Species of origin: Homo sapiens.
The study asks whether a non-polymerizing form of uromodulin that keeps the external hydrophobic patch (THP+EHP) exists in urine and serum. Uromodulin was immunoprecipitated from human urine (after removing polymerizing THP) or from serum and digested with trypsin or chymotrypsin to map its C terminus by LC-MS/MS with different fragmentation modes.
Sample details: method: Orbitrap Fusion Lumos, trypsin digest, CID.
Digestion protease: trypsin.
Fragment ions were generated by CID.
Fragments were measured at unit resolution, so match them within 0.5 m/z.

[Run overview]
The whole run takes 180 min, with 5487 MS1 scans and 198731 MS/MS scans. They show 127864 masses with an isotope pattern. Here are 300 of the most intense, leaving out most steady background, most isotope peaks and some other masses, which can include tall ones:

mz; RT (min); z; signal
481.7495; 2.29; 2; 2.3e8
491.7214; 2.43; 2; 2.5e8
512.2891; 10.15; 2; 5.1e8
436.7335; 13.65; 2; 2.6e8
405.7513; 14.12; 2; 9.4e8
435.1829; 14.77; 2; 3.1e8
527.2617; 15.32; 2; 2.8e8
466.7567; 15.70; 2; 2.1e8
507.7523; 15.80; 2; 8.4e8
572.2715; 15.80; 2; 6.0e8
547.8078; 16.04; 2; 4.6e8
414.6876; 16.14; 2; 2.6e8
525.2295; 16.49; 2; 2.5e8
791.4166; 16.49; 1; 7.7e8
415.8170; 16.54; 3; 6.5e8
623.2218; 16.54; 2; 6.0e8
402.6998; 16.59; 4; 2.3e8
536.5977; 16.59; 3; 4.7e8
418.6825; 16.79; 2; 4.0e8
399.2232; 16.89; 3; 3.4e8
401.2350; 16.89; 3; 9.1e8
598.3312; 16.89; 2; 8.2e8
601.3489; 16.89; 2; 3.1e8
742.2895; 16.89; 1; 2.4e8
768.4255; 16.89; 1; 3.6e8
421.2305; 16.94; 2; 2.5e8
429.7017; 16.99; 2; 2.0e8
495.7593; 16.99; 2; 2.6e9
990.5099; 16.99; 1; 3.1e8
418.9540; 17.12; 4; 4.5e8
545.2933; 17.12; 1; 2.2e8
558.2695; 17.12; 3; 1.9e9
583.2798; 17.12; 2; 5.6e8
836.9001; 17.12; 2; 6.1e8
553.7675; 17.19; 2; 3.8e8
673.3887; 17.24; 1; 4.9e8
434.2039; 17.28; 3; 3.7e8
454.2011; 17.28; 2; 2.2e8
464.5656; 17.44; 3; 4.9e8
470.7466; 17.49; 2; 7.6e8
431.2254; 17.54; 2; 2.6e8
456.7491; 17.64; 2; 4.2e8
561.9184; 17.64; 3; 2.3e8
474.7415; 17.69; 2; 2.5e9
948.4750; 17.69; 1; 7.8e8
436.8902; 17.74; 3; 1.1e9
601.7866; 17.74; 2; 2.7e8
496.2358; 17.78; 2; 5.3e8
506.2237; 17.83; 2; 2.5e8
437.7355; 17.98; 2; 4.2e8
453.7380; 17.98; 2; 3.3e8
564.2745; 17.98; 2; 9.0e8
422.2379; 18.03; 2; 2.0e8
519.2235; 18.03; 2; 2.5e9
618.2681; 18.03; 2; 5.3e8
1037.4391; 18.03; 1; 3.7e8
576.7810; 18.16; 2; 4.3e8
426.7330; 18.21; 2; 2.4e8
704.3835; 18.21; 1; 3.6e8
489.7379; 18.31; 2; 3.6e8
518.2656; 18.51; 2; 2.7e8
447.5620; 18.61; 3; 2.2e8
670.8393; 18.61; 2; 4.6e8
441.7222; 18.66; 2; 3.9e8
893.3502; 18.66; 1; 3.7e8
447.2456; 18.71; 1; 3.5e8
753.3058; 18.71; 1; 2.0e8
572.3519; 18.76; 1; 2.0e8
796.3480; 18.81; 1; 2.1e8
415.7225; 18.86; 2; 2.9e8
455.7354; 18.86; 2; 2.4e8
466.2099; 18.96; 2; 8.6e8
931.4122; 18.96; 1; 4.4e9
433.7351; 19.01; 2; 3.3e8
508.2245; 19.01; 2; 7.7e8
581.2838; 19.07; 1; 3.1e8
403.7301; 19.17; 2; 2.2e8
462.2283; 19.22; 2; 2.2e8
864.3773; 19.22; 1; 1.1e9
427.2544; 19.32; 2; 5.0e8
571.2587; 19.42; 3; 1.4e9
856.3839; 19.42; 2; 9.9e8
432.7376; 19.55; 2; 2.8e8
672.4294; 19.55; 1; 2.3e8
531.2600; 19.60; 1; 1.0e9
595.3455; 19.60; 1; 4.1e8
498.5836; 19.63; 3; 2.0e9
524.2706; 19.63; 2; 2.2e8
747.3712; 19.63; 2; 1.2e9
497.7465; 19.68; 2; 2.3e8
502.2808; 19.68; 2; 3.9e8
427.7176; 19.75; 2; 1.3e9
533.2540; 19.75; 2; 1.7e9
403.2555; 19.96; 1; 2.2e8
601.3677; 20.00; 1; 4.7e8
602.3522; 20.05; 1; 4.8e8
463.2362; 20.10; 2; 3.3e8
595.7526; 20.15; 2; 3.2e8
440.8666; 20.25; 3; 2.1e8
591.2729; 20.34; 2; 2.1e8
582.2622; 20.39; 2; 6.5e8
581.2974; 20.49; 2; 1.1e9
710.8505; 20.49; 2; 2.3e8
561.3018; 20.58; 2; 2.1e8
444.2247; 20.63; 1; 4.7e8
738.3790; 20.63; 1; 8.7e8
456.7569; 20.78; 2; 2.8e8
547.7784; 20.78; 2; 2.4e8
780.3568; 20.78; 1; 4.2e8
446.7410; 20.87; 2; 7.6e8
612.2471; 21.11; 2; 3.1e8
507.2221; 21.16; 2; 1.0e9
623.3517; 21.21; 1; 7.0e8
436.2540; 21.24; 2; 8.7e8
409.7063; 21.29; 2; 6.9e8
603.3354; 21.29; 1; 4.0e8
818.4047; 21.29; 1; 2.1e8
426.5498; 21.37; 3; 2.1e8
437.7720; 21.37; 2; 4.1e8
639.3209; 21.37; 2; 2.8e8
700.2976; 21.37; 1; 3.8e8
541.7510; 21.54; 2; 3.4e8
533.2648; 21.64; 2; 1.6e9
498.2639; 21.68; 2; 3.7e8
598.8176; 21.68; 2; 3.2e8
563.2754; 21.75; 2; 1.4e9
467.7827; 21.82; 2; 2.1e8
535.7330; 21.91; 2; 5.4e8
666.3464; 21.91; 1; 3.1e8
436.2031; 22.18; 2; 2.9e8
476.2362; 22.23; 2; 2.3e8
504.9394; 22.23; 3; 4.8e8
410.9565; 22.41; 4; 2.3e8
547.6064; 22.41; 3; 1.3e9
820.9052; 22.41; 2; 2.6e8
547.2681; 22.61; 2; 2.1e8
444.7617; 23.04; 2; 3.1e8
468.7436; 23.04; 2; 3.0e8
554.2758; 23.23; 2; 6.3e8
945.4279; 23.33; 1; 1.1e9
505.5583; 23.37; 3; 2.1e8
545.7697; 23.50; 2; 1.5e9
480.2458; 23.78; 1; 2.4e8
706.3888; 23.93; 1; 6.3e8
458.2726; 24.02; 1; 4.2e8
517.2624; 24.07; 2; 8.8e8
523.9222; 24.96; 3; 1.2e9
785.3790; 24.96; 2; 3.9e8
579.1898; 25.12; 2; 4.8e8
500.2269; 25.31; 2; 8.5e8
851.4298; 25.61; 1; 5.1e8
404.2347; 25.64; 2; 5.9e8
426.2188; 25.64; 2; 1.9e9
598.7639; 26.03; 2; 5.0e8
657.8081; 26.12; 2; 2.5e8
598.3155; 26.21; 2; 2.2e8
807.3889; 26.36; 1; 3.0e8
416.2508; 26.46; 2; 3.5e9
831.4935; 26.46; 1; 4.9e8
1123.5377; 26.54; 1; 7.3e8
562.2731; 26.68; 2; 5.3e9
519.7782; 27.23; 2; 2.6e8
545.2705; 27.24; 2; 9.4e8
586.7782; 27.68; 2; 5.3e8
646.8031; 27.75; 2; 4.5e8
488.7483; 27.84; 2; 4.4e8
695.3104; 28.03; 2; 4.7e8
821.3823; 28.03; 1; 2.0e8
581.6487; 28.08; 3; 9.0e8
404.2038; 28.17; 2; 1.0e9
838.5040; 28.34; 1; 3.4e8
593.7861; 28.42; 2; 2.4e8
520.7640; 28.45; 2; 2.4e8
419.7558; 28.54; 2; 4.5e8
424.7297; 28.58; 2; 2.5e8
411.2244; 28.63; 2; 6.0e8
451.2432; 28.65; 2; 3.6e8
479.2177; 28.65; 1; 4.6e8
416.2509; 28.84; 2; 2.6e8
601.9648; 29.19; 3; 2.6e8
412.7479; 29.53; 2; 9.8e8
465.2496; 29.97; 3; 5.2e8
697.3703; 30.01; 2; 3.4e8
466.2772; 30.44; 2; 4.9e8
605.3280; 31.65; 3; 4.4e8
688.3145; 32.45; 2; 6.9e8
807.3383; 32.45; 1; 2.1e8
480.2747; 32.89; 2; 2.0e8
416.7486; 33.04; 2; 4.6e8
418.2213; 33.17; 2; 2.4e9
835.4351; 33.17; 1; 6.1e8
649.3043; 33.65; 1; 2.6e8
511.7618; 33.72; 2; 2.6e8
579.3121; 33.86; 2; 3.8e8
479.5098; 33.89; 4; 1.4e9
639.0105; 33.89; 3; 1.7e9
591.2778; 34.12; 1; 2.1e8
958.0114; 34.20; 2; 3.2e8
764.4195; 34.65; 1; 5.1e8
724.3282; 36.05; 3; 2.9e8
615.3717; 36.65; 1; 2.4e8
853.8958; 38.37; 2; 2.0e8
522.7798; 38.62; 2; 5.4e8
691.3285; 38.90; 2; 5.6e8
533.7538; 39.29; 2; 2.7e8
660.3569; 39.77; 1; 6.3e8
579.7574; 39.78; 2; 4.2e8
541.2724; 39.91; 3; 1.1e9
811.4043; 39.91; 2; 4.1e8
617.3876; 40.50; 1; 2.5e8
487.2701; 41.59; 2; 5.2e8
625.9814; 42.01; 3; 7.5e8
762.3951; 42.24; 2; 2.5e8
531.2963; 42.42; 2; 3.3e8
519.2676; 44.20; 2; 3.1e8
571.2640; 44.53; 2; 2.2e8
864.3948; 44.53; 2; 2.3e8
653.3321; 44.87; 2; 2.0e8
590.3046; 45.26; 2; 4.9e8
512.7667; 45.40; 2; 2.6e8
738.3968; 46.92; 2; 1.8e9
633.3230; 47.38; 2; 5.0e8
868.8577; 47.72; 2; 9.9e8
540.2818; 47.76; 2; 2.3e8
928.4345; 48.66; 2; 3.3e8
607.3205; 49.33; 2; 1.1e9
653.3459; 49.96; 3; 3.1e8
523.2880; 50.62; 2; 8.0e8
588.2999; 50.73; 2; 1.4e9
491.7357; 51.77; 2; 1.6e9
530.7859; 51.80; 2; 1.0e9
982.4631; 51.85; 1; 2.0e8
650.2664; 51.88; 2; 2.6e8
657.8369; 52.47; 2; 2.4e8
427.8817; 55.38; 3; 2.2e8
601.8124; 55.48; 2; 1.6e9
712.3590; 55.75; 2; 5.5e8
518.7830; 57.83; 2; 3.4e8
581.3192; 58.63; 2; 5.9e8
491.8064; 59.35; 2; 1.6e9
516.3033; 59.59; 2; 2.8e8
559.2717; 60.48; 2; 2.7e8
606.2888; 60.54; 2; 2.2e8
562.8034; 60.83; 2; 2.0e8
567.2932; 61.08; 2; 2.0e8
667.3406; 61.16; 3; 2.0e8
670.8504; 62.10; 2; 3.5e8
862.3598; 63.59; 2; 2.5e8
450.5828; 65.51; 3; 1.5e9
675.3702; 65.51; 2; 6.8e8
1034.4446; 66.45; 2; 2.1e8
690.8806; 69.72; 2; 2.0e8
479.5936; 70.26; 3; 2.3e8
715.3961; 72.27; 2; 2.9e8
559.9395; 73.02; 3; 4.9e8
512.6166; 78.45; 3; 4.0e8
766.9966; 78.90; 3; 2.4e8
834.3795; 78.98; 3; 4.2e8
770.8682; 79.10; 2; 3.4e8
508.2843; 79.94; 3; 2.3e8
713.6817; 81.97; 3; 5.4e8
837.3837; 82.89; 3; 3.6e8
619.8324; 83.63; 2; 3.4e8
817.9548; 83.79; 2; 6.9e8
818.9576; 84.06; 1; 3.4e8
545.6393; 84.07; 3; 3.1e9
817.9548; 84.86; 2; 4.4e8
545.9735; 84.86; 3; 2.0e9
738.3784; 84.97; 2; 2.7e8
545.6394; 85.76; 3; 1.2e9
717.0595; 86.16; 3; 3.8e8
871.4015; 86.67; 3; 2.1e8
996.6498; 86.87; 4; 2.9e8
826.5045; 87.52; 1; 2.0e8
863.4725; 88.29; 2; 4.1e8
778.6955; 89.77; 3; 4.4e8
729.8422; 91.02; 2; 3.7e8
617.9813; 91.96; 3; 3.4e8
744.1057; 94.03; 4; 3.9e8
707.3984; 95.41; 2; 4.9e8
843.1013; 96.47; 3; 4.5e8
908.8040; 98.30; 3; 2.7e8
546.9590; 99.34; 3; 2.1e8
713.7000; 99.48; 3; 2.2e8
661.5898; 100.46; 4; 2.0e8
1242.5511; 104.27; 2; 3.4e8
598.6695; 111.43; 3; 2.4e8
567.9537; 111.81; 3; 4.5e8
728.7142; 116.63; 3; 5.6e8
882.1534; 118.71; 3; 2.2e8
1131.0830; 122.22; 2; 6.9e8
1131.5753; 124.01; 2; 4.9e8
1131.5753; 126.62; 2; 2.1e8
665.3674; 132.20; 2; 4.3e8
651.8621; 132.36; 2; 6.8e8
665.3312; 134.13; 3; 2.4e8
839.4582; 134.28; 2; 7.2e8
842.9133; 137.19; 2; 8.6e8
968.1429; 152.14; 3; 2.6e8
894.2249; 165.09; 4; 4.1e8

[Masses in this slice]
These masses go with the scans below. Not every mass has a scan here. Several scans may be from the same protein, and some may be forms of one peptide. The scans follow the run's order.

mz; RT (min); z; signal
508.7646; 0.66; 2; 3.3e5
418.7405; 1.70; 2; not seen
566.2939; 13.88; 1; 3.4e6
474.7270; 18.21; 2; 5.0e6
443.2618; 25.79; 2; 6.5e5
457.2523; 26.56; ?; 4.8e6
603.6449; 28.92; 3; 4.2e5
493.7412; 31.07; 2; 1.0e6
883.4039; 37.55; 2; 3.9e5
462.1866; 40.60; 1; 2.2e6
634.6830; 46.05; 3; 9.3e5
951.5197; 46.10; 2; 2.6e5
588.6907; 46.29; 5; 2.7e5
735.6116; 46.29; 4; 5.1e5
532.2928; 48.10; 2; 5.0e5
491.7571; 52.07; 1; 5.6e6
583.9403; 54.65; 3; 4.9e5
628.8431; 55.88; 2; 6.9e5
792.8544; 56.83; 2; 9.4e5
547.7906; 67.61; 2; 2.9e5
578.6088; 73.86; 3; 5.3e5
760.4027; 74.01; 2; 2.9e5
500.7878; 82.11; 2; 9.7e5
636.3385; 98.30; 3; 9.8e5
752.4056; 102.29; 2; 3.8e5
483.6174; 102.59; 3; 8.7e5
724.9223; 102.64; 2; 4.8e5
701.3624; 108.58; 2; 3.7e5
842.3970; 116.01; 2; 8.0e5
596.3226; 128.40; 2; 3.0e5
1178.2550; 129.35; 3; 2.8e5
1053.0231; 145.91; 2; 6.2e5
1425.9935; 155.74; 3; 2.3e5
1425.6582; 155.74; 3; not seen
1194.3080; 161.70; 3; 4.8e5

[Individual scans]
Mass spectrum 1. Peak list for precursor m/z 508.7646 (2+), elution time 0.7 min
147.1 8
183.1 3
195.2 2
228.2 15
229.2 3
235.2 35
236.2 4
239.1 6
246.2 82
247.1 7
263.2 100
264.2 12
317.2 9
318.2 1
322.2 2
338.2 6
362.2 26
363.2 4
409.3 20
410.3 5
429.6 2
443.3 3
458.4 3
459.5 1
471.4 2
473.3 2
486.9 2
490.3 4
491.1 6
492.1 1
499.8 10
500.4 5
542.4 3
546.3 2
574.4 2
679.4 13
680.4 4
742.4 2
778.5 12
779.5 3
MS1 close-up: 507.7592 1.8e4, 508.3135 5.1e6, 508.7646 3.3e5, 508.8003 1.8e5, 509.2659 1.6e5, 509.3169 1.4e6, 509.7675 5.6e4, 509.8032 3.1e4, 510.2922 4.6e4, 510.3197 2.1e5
Best match: THVHVHMR, 98%
Source protein: Vitamin K-dependent protein Z (PROZ, P22891)
Peaks accounted for: 239.1 [b2], 338.2 [b3], 443.3 [y3], 458.4 [y7++], 499.8 [precursor-H2O++], 542.4 [y4], 546.3 [a5], 574.4 [b5], 679.4 [y5], 680.4 [y5 isotope], 778.5 [y6], 779.5 [y6 isotope]

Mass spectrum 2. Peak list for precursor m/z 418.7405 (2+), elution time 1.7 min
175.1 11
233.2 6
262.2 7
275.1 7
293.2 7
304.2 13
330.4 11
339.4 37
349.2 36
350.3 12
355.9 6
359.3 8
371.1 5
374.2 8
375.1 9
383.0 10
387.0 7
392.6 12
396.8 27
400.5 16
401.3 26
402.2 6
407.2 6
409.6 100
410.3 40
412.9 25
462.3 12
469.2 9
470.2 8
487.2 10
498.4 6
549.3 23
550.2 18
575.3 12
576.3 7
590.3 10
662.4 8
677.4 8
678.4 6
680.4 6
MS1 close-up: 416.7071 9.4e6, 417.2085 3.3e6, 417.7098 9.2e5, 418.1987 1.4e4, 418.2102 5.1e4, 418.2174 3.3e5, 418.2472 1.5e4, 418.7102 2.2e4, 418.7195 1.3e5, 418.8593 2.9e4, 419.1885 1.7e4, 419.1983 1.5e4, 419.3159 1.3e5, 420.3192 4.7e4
Best match: RFASLSR, 99%
Source protein: A disintegrin and metalloproteinase with thrombospondin motifs 4 (ADAMTS4, O75173)
Peaks accounted for: 175.1 [y1], 262.2 [y2], 304.2 [b2], 375.1 [y3 or b3], 409.6 [precursor-H2O++], 462.3 [y4 or b4], 575.3 [b5], 680.4 [y6]

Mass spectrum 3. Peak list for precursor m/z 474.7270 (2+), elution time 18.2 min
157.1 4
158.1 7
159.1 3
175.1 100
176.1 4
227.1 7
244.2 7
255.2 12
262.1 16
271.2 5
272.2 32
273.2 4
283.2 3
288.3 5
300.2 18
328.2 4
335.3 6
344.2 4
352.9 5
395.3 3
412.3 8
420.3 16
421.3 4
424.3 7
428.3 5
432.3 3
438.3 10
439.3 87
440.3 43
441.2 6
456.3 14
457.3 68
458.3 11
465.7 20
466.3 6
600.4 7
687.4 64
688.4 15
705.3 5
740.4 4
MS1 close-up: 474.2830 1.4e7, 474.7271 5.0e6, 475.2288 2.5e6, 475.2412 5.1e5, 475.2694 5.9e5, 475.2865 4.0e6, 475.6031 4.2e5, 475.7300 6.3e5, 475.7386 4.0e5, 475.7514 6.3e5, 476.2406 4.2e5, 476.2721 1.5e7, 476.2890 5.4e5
Best match: TC(+57.02)SGDALPK, 99%
Source protein: Immunoglobulin lambda variable 3-10 (IGLV3-10, A0A075B6K4) (or a close relative)
Peaks accounted for: 227.1 [y2-NH3], 262.1 [b2], 272.2 [y5++], 424.3 [y8++], 428.3 [y4], 465.7 [precursor-H2O++], 600.4 [y6], 687.4 [y7], 688.4 [y7 isotope], 705.3 [b7]

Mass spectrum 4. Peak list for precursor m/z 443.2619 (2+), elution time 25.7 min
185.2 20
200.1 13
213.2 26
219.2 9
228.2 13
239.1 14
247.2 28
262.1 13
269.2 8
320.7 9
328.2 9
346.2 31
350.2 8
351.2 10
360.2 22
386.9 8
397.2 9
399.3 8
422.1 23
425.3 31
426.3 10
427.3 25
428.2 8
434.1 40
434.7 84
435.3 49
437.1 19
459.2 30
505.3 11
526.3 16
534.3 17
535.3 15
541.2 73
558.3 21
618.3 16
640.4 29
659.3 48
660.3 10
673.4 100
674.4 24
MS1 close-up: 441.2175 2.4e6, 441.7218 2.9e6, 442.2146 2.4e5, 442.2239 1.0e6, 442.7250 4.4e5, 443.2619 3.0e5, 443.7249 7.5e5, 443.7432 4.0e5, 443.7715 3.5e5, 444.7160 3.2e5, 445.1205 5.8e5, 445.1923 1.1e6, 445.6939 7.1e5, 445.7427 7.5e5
Best match: IVDVVANR, 99%
Source protein: Annexin A7 (ANXA7, P20073)
Peaks accounted for: 185.2 [a2], 213.2 [b2], 328.2 [b3], 360.2 [y3], 386.9 [y7++], 427.3 [b4], 428.2 [b4 isotope], 434.7 [precursor-H2O++], 459.2 [y4], 526.3 [b5], 558.3 [y5], 673.4 [y6], 674.4 [y6 isotope]

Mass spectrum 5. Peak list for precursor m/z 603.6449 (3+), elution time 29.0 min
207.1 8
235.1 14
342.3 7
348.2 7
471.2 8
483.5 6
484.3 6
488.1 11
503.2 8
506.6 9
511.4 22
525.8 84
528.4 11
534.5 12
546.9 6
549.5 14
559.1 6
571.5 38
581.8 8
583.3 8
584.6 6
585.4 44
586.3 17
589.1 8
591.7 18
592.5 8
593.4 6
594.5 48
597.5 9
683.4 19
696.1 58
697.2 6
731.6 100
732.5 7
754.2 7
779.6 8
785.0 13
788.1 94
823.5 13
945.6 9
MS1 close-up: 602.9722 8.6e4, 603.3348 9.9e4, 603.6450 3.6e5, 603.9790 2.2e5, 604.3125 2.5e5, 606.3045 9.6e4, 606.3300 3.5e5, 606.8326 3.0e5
Best match: YAIAWHQQQPEKGPR, 99%
Source protein: Immunoglobulin lambda variable 4-69 (IGLV4-69, A0A075B6H9)
Peaks accounted for: 207.1 [a2], 235.1 [b2], 342.3 [y6++], 348.2 [b3], 488.1 [y12+++], 525.8 [y13+++], 534.5 [y9++], 549.5 [y14+++], 683.4 [y6], 696.1 [y11++], 731.6 [y12++], 788.1 [y13++], 823.5 [y14++]

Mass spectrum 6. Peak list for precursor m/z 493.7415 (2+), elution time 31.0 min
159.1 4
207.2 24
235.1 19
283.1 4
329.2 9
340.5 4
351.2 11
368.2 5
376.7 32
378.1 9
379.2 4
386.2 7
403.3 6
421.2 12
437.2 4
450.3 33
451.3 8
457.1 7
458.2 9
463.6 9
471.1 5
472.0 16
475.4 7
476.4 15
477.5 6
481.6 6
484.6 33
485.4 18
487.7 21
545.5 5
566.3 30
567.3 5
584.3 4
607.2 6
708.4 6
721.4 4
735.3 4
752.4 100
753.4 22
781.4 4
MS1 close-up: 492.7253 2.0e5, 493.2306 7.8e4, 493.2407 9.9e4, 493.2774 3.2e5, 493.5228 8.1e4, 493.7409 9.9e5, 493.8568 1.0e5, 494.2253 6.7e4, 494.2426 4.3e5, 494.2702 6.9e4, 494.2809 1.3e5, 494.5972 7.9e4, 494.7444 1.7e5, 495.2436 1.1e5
Best match: AYWYQQK, 98%
Source protein: Immunoglobulin lambda variable 3-10 (IGLV3-10, A0A075B6K4) (or a close relative)
Peaks accounted for: 159.1 [immonium W], 207.2 [a2], 235.1 [b2], 376.7 [y5++], 386.2 [y3-NH3], 421.2 [b3], 458.2 [y6++], 484.6 [precursor-H2O++], 566.3 [y4], 567.3 [y4 isotope], 584.3 [b4], 735.3 [y5-NH3], 752.4 [y5], 753.4 [y5 isotope]

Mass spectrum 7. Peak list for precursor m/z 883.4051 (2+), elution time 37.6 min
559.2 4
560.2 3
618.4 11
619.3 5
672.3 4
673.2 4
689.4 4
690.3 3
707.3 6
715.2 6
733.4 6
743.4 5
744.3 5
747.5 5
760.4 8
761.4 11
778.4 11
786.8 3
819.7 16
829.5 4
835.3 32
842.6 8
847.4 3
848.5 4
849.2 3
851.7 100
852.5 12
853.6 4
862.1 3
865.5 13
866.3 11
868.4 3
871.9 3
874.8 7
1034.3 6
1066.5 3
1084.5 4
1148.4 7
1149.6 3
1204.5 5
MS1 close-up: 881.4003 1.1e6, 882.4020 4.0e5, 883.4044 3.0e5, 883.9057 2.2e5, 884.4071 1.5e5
Best match: SSVAAM(+15.99)HWM(+15.99)DGSVVTR, 60%
Source protein: Vitamin K-dependent protein Z (PROZ, P22891), if the peptide is right
Peaks accounted for: 618.4 [y6], 619.3 [y6 isotope], 672.3 [a7], 733.4 [y7], 868.4 [b8-H2O], 1066.5 [y9], 1148.4 [b10], 1149.6 [b10 isotope]

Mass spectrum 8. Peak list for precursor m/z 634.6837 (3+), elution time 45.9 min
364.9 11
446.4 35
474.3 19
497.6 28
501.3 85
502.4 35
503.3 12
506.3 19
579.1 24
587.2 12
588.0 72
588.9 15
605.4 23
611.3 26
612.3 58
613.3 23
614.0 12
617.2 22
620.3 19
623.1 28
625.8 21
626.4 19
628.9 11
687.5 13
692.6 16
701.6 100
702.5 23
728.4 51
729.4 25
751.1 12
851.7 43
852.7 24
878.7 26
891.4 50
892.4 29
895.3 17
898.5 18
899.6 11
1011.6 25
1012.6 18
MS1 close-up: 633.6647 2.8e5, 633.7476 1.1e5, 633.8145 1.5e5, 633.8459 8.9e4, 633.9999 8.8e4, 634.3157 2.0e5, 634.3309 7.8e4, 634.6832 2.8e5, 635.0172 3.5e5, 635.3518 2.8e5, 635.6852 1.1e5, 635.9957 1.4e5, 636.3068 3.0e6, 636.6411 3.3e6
Best match: ISNSGKPLTIYVQPEQK, 99%
Source protein: Glutamyl aminopeptidase (ENPEP, Q07075)
Peaks accounted for: 364.9 [y6++], 446.4 [y7++], 501.3 [y4], 502.4 [y4 isotope], 506.3 [b10++], 587.2 [b6], 588.0 [b11++], 611.3 [y5-H2O], 612.3 [y5-NH3], 613.3 [y5-NH3 isotope], 692.6 [b13-H2O++], 701.6 [b13++], 728.4 [y6], 729.4 [y6 isotope], 751.1 [y13++], 851.7 [y15++], 878.7 [b16++], 891.4 [y7], 892.4 [y7 isotope], 895.3 [y16++], 898.5 [b9], 899.6 [b9 isotope], 1011.6 [b10], 1012.6 [b10 isotope]

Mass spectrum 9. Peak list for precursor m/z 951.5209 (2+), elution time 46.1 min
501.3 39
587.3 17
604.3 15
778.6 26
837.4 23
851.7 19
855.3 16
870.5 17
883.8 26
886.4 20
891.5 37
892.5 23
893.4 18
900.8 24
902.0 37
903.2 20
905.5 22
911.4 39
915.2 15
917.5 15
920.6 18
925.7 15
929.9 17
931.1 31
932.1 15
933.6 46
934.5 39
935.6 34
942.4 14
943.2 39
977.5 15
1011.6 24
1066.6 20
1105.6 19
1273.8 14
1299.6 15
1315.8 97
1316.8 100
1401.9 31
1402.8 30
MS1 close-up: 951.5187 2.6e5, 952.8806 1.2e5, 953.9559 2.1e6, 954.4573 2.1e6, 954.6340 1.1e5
Same neutral mass as scan 8, at another charge and at about the same time. The peaks in common include that scan's b6, b10, y4, y7 and y15++.
Best match: ISNSGKPLTIYVQPEQK, 90%
Source protein: Glutamyl aminopeptidase (ENPEP, Q07075)
Peaks accounted for: 501.3 [y4], 587.3 [b6], 851.7 [y15++], 870.5 [a9], 891.5 [y7], 892.5 [y7 isotope], 942.4 [precursor-H2O++], 1011.6 [b10], 1105.6 [y9], 1273.8 [b12], 1315.8 [y11], 1316.8 [y11 isotope], 1401.9 [b13], 1402.8 [b13 isotope]

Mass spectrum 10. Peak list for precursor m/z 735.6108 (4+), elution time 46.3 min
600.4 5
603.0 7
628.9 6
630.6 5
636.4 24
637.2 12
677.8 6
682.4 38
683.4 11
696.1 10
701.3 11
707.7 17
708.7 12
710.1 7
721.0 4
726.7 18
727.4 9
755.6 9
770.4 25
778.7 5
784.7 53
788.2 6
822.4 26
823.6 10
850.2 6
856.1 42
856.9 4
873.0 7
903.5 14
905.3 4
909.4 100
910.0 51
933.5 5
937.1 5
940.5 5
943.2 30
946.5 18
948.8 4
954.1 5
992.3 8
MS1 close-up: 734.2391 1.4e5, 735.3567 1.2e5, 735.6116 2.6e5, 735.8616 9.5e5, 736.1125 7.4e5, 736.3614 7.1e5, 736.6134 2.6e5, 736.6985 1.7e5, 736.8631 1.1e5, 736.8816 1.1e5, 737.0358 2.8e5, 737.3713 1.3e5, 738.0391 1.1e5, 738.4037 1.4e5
Best match: LTC(+57.02)TLSSGHSSYAIAWHQQQPEKGPR, 99%
Source protein: Immunoglobulin lambda variable 4-69 (IGLV4-69, A0A075B6H9)
Peaks accounted for: 696.1 [y11++], 707.7 [y18+++], 726.7 [y19+++], 755.6 [y20+++], 784.7 [y21+++], 788.2 [y13++], 856.1 [y23+++], 905.3 [y15++], 909.4 [y24+++], 943.2 [y25+++]

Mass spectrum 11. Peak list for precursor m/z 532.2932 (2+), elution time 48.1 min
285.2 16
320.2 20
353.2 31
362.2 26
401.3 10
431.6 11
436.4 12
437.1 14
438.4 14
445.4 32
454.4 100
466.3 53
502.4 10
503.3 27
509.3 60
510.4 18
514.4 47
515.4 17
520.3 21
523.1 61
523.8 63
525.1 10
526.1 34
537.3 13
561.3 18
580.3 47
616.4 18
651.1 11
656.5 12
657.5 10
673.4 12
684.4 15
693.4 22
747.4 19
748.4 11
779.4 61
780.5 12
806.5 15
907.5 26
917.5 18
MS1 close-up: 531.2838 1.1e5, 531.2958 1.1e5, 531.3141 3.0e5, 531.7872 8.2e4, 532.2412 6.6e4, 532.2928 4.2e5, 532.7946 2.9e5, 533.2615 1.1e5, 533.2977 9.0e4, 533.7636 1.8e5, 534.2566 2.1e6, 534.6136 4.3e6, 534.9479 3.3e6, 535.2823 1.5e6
Best match: GVQYLNEIK, 85%
Source protein: Elongation factor 2 (EEF2, P13639)
Peaks accounted for: 285.2 [b3], 454.4 [y7++], 503.3 [y4], 523.1 [precursor-H2O++], 561.3 [b5], 616.4 [y5], 779.4 [y6], 780.5 [y6 isotope], 907.5 [y7], 917.5 [b8]

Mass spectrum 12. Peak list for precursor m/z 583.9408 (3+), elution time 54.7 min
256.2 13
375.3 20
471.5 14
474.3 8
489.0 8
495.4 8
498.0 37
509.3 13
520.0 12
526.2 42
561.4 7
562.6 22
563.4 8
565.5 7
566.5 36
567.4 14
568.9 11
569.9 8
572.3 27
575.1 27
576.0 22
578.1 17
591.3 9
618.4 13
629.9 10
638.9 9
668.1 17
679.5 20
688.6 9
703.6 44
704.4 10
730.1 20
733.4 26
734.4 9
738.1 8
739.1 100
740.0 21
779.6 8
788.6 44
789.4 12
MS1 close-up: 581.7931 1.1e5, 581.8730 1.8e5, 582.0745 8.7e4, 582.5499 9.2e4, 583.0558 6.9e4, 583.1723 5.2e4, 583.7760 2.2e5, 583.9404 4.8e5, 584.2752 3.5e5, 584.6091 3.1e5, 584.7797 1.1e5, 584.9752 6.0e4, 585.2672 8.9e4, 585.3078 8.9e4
Best match: SSVAAM(+15.99)HWMDGSVVTR, 65%; SSVAAMHWM(+15.99)DGSVVTR, 30%
Same sequence; the site is what is uncertain.
Source protein: Vitamin K-dependent protein Z (PROZ, P22891)
Peaks accounted for (first sequence): 256.2 [b3-H2O], 375.3 [y3], 474.3 [y4], 509.3 [b9++], 526.2 [y9++ or y14+++], 561.4 [y5], 566.5 [b10++], 578.1 [precursor-H2O+++], 618.4 [y6], 629.9 [b12-H2O++], 638.9 [b12++], 668.1 [y11++], 679.5 [b13-H2O++], 688.6 [b13++], 703.6 [y12++], 733.4 [y7], 734.4 [y7 isotope], 738.1 [b14++], 739.1 [y13++], 788.6 [y14++ or b15++]

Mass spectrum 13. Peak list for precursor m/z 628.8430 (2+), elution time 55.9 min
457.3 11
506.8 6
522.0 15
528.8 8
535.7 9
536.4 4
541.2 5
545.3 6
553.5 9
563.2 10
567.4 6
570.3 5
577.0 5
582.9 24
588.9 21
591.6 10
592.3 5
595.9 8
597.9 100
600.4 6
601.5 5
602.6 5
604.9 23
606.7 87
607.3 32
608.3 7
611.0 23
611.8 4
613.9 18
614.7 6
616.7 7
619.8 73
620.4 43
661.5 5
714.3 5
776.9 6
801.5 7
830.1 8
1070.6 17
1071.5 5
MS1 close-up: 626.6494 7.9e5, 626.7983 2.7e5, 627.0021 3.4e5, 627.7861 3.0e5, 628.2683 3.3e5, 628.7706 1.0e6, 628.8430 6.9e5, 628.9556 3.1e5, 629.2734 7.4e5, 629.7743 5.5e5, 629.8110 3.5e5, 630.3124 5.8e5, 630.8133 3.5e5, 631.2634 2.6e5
Best match: TILQC(+57.02)ALNRPA, 98%
Source protein: Annexin A7 (ANXA7, P20073)
Peaks accounted for: 457.3 [y4], 522.0 [y9++], 553.5 [y5-NH3], 570.3 [y5], 619.8 [precursor-H2O++], 801.5 [y7], 1070.6 [b9], 1071.5 [b9 isotope]

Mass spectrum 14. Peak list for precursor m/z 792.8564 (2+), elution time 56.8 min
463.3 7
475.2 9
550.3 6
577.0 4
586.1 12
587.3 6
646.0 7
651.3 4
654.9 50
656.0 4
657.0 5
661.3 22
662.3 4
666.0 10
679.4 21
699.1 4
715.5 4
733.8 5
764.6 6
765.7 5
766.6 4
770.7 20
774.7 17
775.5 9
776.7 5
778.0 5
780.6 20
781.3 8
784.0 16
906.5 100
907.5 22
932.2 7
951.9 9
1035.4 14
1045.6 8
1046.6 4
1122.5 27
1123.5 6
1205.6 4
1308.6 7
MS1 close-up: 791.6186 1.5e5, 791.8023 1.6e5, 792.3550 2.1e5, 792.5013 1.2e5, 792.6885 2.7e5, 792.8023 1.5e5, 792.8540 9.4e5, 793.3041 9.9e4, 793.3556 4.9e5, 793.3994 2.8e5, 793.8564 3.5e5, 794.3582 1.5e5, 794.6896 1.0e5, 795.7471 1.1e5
Best match: YLWSEPQN(+0.98)C(+57.02)SATK, 70%; YLWSEPQ(+0.98)NC(+57.02)SATK, 15%
Same sequence; the site is what is uncertain.
Source protein: Pro-cathepsin H (CTSH, P09668), if the peptide is right
Peaks accounted for (first sequence): 463.3 [b3], 550.3 [b4], 646.0 [y11-H2O++], 651.3 [a5], 654.9 [y11++], 661.3 [b5-H2O], 679.4 [b5], 784.0 [precursor-H2O++], 906.5 [y8], 907.5 [y8 isotope], 1035.4 [y9], 1122.5 [y10], 1123.5 [y10 isotope], 1308.6 [y11]

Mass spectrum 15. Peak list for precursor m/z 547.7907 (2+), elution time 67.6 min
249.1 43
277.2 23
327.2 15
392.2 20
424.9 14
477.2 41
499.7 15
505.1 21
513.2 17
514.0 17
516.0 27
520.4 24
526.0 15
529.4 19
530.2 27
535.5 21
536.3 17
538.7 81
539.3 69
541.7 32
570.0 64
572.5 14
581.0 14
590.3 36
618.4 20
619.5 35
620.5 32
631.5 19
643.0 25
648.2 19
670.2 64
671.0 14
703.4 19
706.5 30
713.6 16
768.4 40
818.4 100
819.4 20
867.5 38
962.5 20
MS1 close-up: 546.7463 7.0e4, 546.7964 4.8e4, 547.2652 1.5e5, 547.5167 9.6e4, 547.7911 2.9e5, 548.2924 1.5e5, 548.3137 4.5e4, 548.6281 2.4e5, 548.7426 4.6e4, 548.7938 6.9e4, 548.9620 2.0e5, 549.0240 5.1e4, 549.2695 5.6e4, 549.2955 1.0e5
Best match: YLDLLKDTN, 99%
Source protein: Glutamyl aminopeptidase (ENPEP, Q07075)
Peaks accounted for: 249.1 [a2], 277.2 [b2], 392.2 [b3], 477.2 [y4], 505.1 [b4], 538.7 [precursor-H2O++], 590.3 [y5], 618.4 [b5], 703.4 [y6], 818.4 [y7], 819.4 [y7 isotope], 962.5 [b8]

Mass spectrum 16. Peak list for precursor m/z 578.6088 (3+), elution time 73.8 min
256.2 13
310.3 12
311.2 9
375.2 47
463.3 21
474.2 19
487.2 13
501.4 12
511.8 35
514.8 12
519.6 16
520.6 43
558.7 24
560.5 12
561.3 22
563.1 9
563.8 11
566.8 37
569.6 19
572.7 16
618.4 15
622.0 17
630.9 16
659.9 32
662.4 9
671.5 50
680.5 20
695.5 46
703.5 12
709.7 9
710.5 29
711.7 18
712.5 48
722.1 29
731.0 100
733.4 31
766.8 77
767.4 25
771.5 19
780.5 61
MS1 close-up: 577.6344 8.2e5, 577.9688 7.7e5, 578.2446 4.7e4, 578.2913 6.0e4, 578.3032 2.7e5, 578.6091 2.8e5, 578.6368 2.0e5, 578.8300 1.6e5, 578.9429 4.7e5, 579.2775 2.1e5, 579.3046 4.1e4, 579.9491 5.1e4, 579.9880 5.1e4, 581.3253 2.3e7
Best match: SSVAAMHWMDGSVVTR, 99%
Source protein: Vitamin K-dependent protein Z (PROZ, P22891)
Peaks accounted for: 256.2 [b3-H2O], 375.2 [y3], 474.2 [y4], 501.4 [b9++], 520.6 [y14+++], 558.7 [b10++], 561.3 [y5], 572.7 [precursor-H2O+++], 618.4 [y6], 630.9 [b12++], 659.9 [y11++], 671.5 [b13-H2O++], 680.5 [b13++], 695.5 [y12++], 731.0 [y13++], 733.4 [y7], 771.5 [b15-H2O++ or y14-H2O++], 780.5 [y14++ or b15++]

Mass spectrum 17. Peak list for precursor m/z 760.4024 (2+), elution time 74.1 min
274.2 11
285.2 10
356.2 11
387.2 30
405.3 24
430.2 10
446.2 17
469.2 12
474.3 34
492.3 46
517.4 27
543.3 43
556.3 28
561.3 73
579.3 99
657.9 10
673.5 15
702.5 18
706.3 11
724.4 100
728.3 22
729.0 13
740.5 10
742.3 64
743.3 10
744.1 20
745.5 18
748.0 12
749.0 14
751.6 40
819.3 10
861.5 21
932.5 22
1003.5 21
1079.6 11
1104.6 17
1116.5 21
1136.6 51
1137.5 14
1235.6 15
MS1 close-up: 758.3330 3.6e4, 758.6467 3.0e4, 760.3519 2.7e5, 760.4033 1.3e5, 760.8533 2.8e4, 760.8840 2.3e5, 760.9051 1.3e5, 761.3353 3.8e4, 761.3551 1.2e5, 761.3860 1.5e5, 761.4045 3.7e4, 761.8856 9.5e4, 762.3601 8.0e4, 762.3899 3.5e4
Best match: VGQVGM(+15.99)AC(+57.02)AISILGK, 99%
Source protein: L-lactate dehydrogenase B chain (LDHB, P07195)
Peaks accounted for: 285.2 [b3], 356.2 [a4], 430.2 [y4], 517.4 [y5], 673.5 [y13-H2O++], 751.6 [precursor-H2O++], 819.3 [b8], 861.5 [y8], 932.5 [y9], 1003.5 [b10], 1079.6 [y10], 1136.6 [y11], 1137.5 [y11 isotope], 1235.6 [y12]

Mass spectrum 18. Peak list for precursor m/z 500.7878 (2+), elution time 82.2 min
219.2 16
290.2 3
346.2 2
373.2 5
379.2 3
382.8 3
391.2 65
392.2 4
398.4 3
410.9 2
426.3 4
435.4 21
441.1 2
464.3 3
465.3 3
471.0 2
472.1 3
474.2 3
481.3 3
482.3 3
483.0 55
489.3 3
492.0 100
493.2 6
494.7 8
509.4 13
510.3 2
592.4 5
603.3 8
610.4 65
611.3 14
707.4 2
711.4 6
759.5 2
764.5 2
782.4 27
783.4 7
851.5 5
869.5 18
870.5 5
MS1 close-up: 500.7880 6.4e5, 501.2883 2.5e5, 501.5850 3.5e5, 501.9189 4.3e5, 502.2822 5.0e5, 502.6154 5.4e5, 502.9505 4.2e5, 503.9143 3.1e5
Best match: IQGPLTTASL, 99%
Source protein: 2-iminobutanoate/2-iminopropanoate deaminase (RIDA, P52758)
Peaks accounted for: 219.2 [y2], 290.2 [y3], 373.2 [y4-H2O], 379.2 [b4-NH3], 391.2 [y4], 392.2 [y4 isotope], 474.2 [y5-H2O], 492.0 [precursor-H2O++], 509.4 [b5], 510.3 [b5 isotope], 592.4 [b6-H2O], 610.4 [b6], 611.3 [b6 isotope], 711.4 [b7], 759.5 [y8], 764.5 [b8-H2O], 782.4 [b8], 783.4 [b8 isotope], 851.5 [b9-H2O], 869.5 [b9]

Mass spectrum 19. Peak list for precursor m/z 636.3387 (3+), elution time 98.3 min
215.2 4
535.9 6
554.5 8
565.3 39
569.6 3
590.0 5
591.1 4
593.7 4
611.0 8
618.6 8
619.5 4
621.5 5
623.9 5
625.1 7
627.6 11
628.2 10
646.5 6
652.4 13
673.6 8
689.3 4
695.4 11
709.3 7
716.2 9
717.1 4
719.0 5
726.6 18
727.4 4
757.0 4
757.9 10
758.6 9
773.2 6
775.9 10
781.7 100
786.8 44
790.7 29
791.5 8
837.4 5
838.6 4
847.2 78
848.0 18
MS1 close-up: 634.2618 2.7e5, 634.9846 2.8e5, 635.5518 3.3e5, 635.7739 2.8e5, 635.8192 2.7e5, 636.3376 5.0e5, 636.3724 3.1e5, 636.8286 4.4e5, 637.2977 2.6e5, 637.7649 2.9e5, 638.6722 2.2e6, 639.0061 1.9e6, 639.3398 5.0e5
Best match: TILQC(+57.02)ALNRPAFFAER, 99%
Source protein: Annexin A7 (ANXA7, P20073)
Peaks accounted for: 215.2 [b2], 535.9 [b9++], 554.5 [y9++], 565.3 [y14+++], 646.5 [y11++], 652.4 [y5-NH3], 726.6 [y12++], 757.9 [b13-H2O++], 790.7 [y13++], 837.4 [y7], 847.2 [y14++]

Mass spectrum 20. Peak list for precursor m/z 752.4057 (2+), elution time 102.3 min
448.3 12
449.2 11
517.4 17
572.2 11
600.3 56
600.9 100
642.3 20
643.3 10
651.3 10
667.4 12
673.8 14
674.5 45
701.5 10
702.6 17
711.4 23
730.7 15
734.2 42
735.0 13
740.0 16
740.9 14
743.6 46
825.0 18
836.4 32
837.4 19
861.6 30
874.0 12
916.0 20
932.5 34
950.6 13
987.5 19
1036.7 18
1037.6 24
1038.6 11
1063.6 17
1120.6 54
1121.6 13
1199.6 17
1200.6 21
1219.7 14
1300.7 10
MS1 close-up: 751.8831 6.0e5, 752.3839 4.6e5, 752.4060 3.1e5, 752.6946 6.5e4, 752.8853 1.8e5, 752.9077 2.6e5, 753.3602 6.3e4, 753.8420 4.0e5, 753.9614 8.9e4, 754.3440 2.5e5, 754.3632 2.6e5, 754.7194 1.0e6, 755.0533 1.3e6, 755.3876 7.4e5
Compared with scan 17, the neutral mass is about 15.99 Da lighter. Recurring here: scan 17's y5, y8 and y9. Shifted by that mass: scan 17's b10 to 987.5, y10 to 1063.6, y11 to 1120.6, y12 to 1219.7.
Best match: VGQVGMAC(+57.02)AISILGK, 99%
Source protein: L-lactate dehydrogenase B chain (LDHB, P07195)
Peaks accounted for: 517.4 [y5], 572.2 [b6], 674.5 [y13++], 701.5 [y7], 743.6 [precursor-H2O++], 861.6 [y8], 932.5 [y9], 987.5 [b10], 1063.6 [y10], 1120.6 [y11], 1121.6 [y11 isotope], 1219.7 [y12], 1300.7 [b13]

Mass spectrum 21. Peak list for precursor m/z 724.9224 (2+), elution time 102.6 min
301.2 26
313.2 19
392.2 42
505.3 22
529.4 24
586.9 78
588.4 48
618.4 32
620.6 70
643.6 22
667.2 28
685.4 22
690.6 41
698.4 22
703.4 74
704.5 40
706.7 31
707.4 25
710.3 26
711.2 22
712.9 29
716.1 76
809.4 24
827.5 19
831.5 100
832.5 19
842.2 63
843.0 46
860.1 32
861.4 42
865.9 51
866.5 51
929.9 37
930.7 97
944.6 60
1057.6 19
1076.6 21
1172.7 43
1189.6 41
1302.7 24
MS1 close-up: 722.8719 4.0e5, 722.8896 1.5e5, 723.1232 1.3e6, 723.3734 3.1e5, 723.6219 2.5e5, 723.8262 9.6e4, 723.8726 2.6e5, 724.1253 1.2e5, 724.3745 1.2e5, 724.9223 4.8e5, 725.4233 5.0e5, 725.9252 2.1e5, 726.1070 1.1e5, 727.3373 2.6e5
Against scan 15, this peptide measures about 354.26 Da heavier. Recurring here: that scan's b3, b4 and b5. Moved by the same mass: scan 15's y4 to 831.5 (y7 here), y5 to 944.6 (y8 here), y6 to 1057.6 (y9 here), y7 to 1172.7 (y10 here).
Best match: YLDLLKDTNLIK, 99%
Source protein: Glutamyl aminopeptidase (ENPEP, Q07075)
Peaks accounted for: 392.2 [b3], 505.3 [b4], 529.4 [y9++], 586.9 [y10++], 588.4 [y5], 618.4 [b5], 643.6 [y11++], 685.4 [y6-H2O], 703.4 [y6], 704.5 [y6 isotope], 716.1 [precursor-H2O++], 831.5 [y7], 832.5 [y7 isotope], 861.4 [b7], 944.6 [y8], 1057.6 [y9], 1076.6 [b9], 1172.7 [y10], 1189.6 [b10], 1302.7 [b11]

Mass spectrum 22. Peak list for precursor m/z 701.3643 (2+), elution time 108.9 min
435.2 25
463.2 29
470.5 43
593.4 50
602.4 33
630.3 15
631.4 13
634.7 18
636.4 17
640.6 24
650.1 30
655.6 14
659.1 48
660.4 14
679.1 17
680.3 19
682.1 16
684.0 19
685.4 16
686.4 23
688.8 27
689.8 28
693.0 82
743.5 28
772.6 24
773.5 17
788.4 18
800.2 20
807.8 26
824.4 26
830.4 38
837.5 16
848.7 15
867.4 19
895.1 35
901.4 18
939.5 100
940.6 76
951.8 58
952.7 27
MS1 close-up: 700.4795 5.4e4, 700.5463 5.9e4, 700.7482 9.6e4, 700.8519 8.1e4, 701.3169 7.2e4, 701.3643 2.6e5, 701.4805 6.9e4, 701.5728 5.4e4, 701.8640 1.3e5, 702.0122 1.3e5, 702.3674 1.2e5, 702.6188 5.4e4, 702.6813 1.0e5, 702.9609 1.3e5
Best match: (-17.03)-QMGYPVLNVNGVK, 90%
Source protein: Glutamyl aminopeptidase (ENPEP, Q07075)
Peaks accounted for: 435.2 [a4], 463.2 [b4], 470.5 [y9++], 630.3 [y6], 743.5 [y7], 939.5 [y9], 940.6 [y9 isotope]

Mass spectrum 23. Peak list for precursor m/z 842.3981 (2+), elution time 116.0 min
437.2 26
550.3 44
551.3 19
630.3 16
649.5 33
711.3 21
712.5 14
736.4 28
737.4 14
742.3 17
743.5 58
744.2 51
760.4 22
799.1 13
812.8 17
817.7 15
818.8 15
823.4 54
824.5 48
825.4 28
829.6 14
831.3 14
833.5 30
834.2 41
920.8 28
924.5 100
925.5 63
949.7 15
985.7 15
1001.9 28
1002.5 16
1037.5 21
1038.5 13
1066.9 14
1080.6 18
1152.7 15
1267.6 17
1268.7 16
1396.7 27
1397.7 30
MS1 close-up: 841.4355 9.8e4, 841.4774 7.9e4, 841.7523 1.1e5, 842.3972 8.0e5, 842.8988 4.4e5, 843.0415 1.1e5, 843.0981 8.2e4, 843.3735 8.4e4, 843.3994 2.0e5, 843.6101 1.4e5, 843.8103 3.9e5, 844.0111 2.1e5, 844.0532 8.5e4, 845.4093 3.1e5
Best match: WTEDN(+0.98)ITSSVLFN(+0.98)R, 98%
Source protein: Glutamyl aminopeptidase (ENPEP, Q07075)
Peaks accounted for: 437.2 [y3], 550.3 [y4], 551.3 [y4 isotope], 630.3 [b5-NH3], 649.5 [y5], 736.4 [y6], 737.4 [y6 isotope], 742.3 [b6-H2O], 760.4 [b6], 823.4 [y7], 833.5 [precursor-H2O++], 834.2 [precursor-NH3++], 924.5 [y8], 925.5 [y8 isotope], 1037.5 [y9], 1038.5 [y9 isotope], 1152.7 [y10], 1267.6 [y11], 1268.7 [y11 isotope], 1396.7 [y12]

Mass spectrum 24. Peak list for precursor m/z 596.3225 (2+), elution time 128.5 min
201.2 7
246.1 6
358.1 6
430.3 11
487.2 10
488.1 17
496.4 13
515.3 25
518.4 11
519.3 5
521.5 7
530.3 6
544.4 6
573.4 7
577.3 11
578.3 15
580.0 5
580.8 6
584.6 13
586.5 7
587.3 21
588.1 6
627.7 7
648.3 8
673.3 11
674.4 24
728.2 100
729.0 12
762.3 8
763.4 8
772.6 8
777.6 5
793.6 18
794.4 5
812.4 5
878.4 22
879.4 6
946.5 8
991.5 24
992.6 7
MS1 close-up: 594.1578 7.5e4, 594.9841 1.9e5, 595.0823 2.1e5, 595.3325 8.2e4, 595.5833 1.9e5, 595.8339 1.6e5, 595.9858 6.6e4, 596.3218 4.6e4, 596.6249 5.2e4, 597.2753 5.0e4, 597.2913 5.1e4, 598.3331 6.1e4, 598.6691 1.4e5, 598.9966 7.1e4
Best match: SLIDDAFALAR, 99%
Source protein: Glutamyl aminopeptidase (ENPEP, Q07075)
Peaks accounted for: 201.2 [b2], 246.1 [y2], 430.3 [y4], 496.4 [y9++], 544.4 [b5], 577.3 [y5], 648.3 [y6], 762.3 [b7], 878.4 [y8], 879.4 [y8 isotope], 946.5 [b9], 991.5 [y9], 992.6 [y9 isotope]

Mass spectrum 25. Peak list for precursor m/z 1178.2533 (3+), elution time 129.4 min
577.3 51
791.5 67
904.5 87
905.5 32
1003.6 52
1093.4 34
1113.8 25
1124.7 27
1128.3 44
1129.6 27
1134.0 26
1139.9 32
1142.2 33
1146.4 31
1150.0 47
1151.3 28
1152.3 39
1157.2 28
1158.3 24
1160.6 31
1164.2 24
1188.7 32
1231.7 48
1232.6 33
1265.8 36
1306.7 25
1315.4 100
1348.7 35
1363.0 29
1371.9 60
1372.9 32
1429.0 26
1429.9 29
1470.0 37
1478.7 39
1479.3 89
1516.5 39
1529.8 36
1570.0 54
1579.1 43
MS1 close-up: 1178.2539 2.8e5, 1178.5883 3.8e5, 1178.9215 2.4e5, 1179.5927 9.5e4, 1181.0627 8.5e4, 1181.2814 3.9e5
Best match: N(+0.98)GTDLGNSLTTRPVTLVEGEEC(+57.02)GQVLN(+0.98)VTVTTR, 60%; NGTDLGN(+0.98)SLTTRPVTLVEGEEC(+57.02)GQVLN(+0.98)VTVTTR, 10%
Same sequence; the site is what is uncertain.
Source protein: Vitamin K-dependent protein Z (PROZ, P22891), if the peptide is right
Peaks accounted for (first sequence): 577.3 [y5], 791.5 [y7], 904.5 [y8], 905.5 [y8 isotope], 1003.6 [y9], 1093.4 [b21++], 1113.8 [y10-H2O], 1134.0 [y32-H2O+++], 1139.9 [y32+++], 1151.3 [y21++], 1164.2 [b22-H2O++], 1188.7 [y11], 1231.7 [b12], 1232.6 [b12 isotope], 1265.8 [b24++], 1315.4 [b25++], 1348.7 [y12], 1363.0 [b26-H2O++ or b26-NH3++], 1371.9 [b26++], 1429.0 [b27++], 1478.7 [b28++], 1516.5 [y28++], 1579.1 [b30++]

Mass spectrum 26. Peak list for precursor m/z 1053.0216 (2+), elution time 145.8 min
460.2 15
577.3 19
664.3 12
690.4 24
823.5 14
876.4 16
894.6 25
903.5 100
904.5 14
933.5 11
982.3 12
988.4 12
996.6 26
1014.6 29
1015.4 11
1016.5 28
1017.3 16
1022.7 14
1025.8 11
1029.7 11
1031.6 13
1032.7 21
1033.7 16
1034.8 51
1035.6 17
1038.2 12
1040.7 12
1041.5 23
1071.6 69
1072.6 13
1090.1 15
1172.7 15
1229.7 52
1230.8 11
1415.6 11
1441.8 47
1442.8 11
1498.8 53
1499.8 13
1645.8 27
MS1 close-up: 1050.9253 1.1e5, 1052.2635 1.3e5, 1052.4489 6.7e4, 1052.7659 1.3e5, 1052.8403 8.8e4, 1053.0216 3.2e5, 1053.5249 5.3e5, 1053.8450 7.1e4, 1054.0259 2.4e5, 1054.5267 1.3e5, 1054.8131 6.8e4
Best match: IWC(+57.02)FGPDGTGPNILTDITK, 99%
Source protein: Elongation factor 2 (EEF2, P13639)
Peaks accounted for: 460.2 [b3], 577.3 [y5], 664.3 [b5], 690.4 [y6], 823.5 [y16++], 876.4 [b7], 894.6 [y17-H2O++], 903.5 [y17++], 933.5 [b8], 996.6 [y9-H2O or y18++], 1014.6 [y9], 1016.5 [b9-H2O], 1017.3 [b9-H2O isotope], 1071.6 [y10], 1072.6 [y10 isotope], 1172.7 [y11], 1229.7 [y12], 1230.8 [y12 isotope], 1415.6 [b13], 1441.8 [y14], 1442.8 [y14 isotope], 1498.8 [y15], 1499.8 [y15 isotope], 1645.8 [y16]

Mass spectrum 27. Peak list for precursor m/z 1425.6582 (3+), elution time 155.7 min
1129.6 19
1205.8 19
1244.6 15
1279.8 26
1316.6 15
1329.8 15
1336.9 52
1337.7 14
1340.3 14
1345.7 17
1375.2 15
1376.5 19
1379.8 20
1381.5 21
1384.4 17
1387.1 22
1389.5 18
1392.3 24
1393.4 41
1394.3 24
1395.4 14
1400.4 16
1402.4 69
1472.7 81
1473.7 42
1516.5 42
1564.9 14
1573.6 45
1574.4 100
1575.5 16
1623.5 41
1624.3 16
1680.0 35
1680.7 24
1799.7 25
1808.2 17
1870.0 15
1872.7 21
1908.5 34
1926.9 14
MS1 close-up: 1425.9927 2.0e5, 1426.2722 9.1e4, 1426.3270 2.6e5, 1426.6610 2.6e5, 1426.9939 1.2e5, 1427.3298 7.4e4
Best match: M(+15.99)LSLAEQQLVDC(+57.02)AQDFNNHGC(+57.02)QGGLPSQAFEYILYNK, 90%
Source protein: Pro-cathepsin H (CTSH, P09668)
Peaks accounted for: 1129.6 [b10], 1205.8 [y21++ or y31+++], 1244.6 [b11], 1336.9 [y23++], 1345.7 [b24++], 1393.4 [b25-H2O++], 1402.4 [b25++], 1472.7 [y12], 1473.7 [y12 isotope], 1516.5 [y26++], 1573.6 [y27++], 1623.5 [y28++], 1680.0 [y29++], 1808.2 [y31++], 1870.0 [b33++], 1872.7 [y32++]

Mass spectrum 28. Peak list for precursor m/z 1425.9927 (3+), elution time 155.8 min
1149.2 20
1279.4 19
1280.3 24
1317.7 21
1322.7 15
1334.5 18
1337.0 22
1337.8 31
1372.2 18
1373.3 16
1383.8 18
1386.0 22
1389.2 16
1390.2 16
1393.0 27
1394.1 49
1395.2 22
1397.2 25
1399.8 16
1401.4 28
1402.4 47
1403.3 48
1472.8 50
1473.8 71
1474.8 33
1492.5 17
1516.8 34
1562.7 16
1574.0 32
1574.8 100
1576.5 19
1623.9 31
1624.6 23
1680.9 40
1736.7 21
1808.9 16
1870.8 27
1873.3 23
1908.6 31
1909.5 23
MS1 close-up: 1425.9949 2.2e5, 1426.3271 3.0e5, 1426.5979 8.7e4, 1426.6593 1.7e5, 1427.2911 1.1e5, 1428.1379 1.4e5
Best match: M(+15.99)LSLAEQQLVDC(+57.02)AQDFNNHGC(+57.02)QGGLPSQAFEYILYNK with an M+1 precursor, 15%; M(+15.99)LSLAEQQLVDC(+57.02)AQDFNN(+0.98)HGC(+57.02)QGGLPSQAFEYILYNK, 10%; M(+15.99)LSLAEQQLVDC(+57.02)AQDFN(+0.98)NHGC(+57.02)QGGLPSQAFEYILYNK, 10%; M(+15.99)LSLAEQQLVDC(+57.02)AQDFNNHGC(+57.02)QGGLPSQAFEYILYN(+0.98)K, 5%
Source protein: Pro-cathepsin H (CTSH, P09668), if the peptide is right
Peaks accounted for (first sequence): 1279.4 [y22++], 1402.4 [b25++], 1472.8 [y12], 1574.0 [y27++]

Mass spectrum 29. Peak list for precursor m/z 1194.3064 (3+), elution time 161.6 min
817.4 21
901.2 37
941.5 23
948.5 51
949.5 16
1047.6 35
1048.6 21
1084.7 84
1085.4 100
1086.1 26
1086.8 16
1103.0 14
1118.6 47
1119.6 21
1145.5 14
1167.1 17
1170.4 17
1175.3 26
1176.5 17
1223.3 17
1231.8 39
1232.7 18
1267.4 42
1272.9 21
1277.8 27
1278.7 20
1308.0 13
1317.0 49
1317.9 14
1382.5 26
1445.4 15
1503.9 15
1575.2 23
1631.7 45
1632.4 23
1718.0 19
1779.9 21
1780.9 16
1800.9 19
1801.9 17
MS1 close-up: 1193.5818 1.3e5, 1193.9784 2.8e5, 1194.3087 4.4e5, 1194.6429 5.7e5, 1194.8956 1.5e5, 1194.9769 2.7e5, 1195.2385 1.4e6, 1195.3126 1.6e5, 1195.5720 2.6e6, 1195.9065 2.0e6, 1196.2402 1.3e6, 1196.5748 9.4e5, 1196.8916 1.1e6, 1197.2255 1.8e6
Best match: GITSVVPSHQATVLLFEPSN(+0.98)GTLLAVMDGNVITAK, 70%; GITSVVPSHQATVLLFEPSNGTLLAVMDGNVITAK with an M+1 precursor, 5%
Source protein: Ketimine reductase mu-crystallin (CRYM, Q14894), if the peptide is right
Peaks accounted for (first sequence): 817.4 [y8], 901.2 [y18++], 948.5 [y9], 949.5 [y9 isotope], 1047.6 [y10], 1048.6 [y10 isotope], 1118.6 [y11], 1119.6 [y11 isotope], 1167.1 [b23-NH3++ or b23-H2O++], 1223.3 [b24-H2O++], 1231.8 [y12], 1232.7 [y12 isotope], 1267.4 [b25++], 1277.8 [b13], 1278.7 [b13 isotope], 1317.0 [b26++], 1503.9 [b15], 1575.2 [b31++], 1631.7 [b32++], 1718.0 [b34++], 1779.9 [b17], 1780.9 [b17 isotope]

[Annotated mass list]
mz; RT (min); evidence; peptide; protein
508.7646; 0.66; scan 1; THVHVHMR; PROZ
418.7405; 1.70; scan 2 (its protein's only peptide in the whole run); RFASLSR; ADAMTS4 (rests on one peptide)
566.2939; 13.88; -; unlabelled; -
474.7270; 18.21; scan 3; TC(+57.02)SGDALPK; IGLV3-10 (or a close relative)
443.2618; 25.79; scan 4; IVDVVANR; ANXA7
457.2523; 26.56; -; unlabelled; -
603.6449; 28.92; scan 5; YAIAWHQQQPEKGPR; IGLV4-69
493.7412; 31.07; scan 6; AYWYQQK; IGLV3-10 (or a close relative)
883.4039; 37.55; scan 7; SSVAAM(+15.99)HWM(+15.99)DGSVVTR (uncertain); PROZ, if the peptide is right
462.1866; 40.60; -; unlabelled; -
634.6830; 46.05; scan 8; ISNSGKPLTIYVQPEQK; ENPEP
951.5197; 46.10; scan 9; ISNSGKPLTIYVQPEQK; ENPEP
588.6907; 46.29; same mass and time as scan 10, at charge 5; LTC(+57.02)TLSSGHSSYAIAWHQQQPEKGPR; IGLV4-69
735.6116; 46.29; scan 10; LTC(+57.02)TLSSGHSSYAIAWHQQQPEKGPR; IGLV4-69
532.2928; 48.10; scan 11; GVQYLNEIK; EEF2
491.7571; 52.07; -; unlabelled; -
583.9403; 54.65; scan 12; SSVAAM(+15.99)HWMDGSVVTR (site uncertain); PROZ
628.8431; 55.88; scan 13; TILQC(+57.02)ALNRPA; ANXA7
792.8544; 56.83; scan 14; YLWSEPQN(+0.98)C(+57.02)SATK (uncertain); CTSH, if the peptide is right
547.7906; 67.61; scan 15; YLDLLKDTN; ENPEP
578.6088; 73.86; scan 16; SSVAAMHWMDGSVVTR; PROZ
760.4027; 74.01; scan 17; VGQVGM(+15.99)AC(+57.02)AISILGK; LDHB
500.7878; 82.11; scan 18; IQGPLTTASL; RIDA
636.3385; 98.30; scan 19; TILQC(+57.02)ALNRPAFFAER; ANXA7
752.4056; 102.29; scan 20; VGQVGMAC(+57.02)AISILGK; LDHB
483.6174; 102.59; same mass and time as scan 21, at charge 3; YLDLLKDTNLIK; ENPEP
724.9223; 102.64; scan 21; YLDLLKDTNLIK; ENPEP
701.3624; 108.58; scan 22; (-17.03)-QMGYPVLNVNGVK; ENPEP
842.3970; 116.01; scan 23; WTEDN(+0.98)ITSSVLFN(+0.98)R; ENPEP
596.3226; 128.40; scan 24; SLIDDAFALAR; ENPEP
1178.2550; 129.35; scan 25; N(+0.98)GTDLGNSLTTRPVTLVEGEEC(+57.02)GQVLN(+0.98)VTVTTR (uncertain); PROZ, if the peptide is right
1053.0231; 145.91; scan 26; IWC(+57.02)FGPDGTGPNILTDITK; EEF2
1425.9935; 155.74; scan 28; M(+15.99)LSLAEQQLVDC(+57.02)AQDFNNHGC(+57.02)QGGLPSQAFEYILYNK with an M+1 precursor (only a guess); CTSH, if the peptide is right
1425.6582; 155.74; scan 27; M(+15.99)LSLAEQQLVDC(+57.02)AQDFNNHGC(+57.02)QGGLPSQAFEYILYNK; CTSH
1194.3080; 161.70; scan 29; GITSVVPSHQATVLLFEPSN(+0.98)GTLLAVMDGNVITAK (uncertain); CRYM, if the peptide is right

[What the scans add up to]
- Scans 1, 12 and 16: 2 peptides of Vitamin K-dependent protein Z (PROZ, P22891). These scans cover residues 245-252 and 344-359 of its 400 residues. Scans 7 and 25 may belong here too.
- Scans 3 and 6: 2 peptides of Immunoglobulin lambda variable 3-10 (IGLV3-10, A0A075B6K4). These scans cover residues 40-48 and 51-57 of its 115 residues. Each could also come from a close relative.
- Scans 4, 13 and 19: 3 peptides of Annexin A7 (ANXA7, P20073). These scans cover residues 208-215 and 409-424 of its 488 residues.
- Scans 5 and 10: 2 peptides of Immunoglobulin lambda variable 4-69 (IGLV4-69, A0A075B6H9). These scans cover residues 40-65 of its 119 residues.
- Scans 8, 9, 15, 21, 22, 23 and 24: 6 peptides of Glutamyl aminopeptidase (ENPEP, Q07075). These scans cover residues 300-316, 541-553, 585-598, 657-667 and 835-846 of its 957 residues.
- Scans 11 and 26: 2 peptides of Elongation factor 2 (EEF2, P13639). These scans cover residues 649-676 of its 858 residues.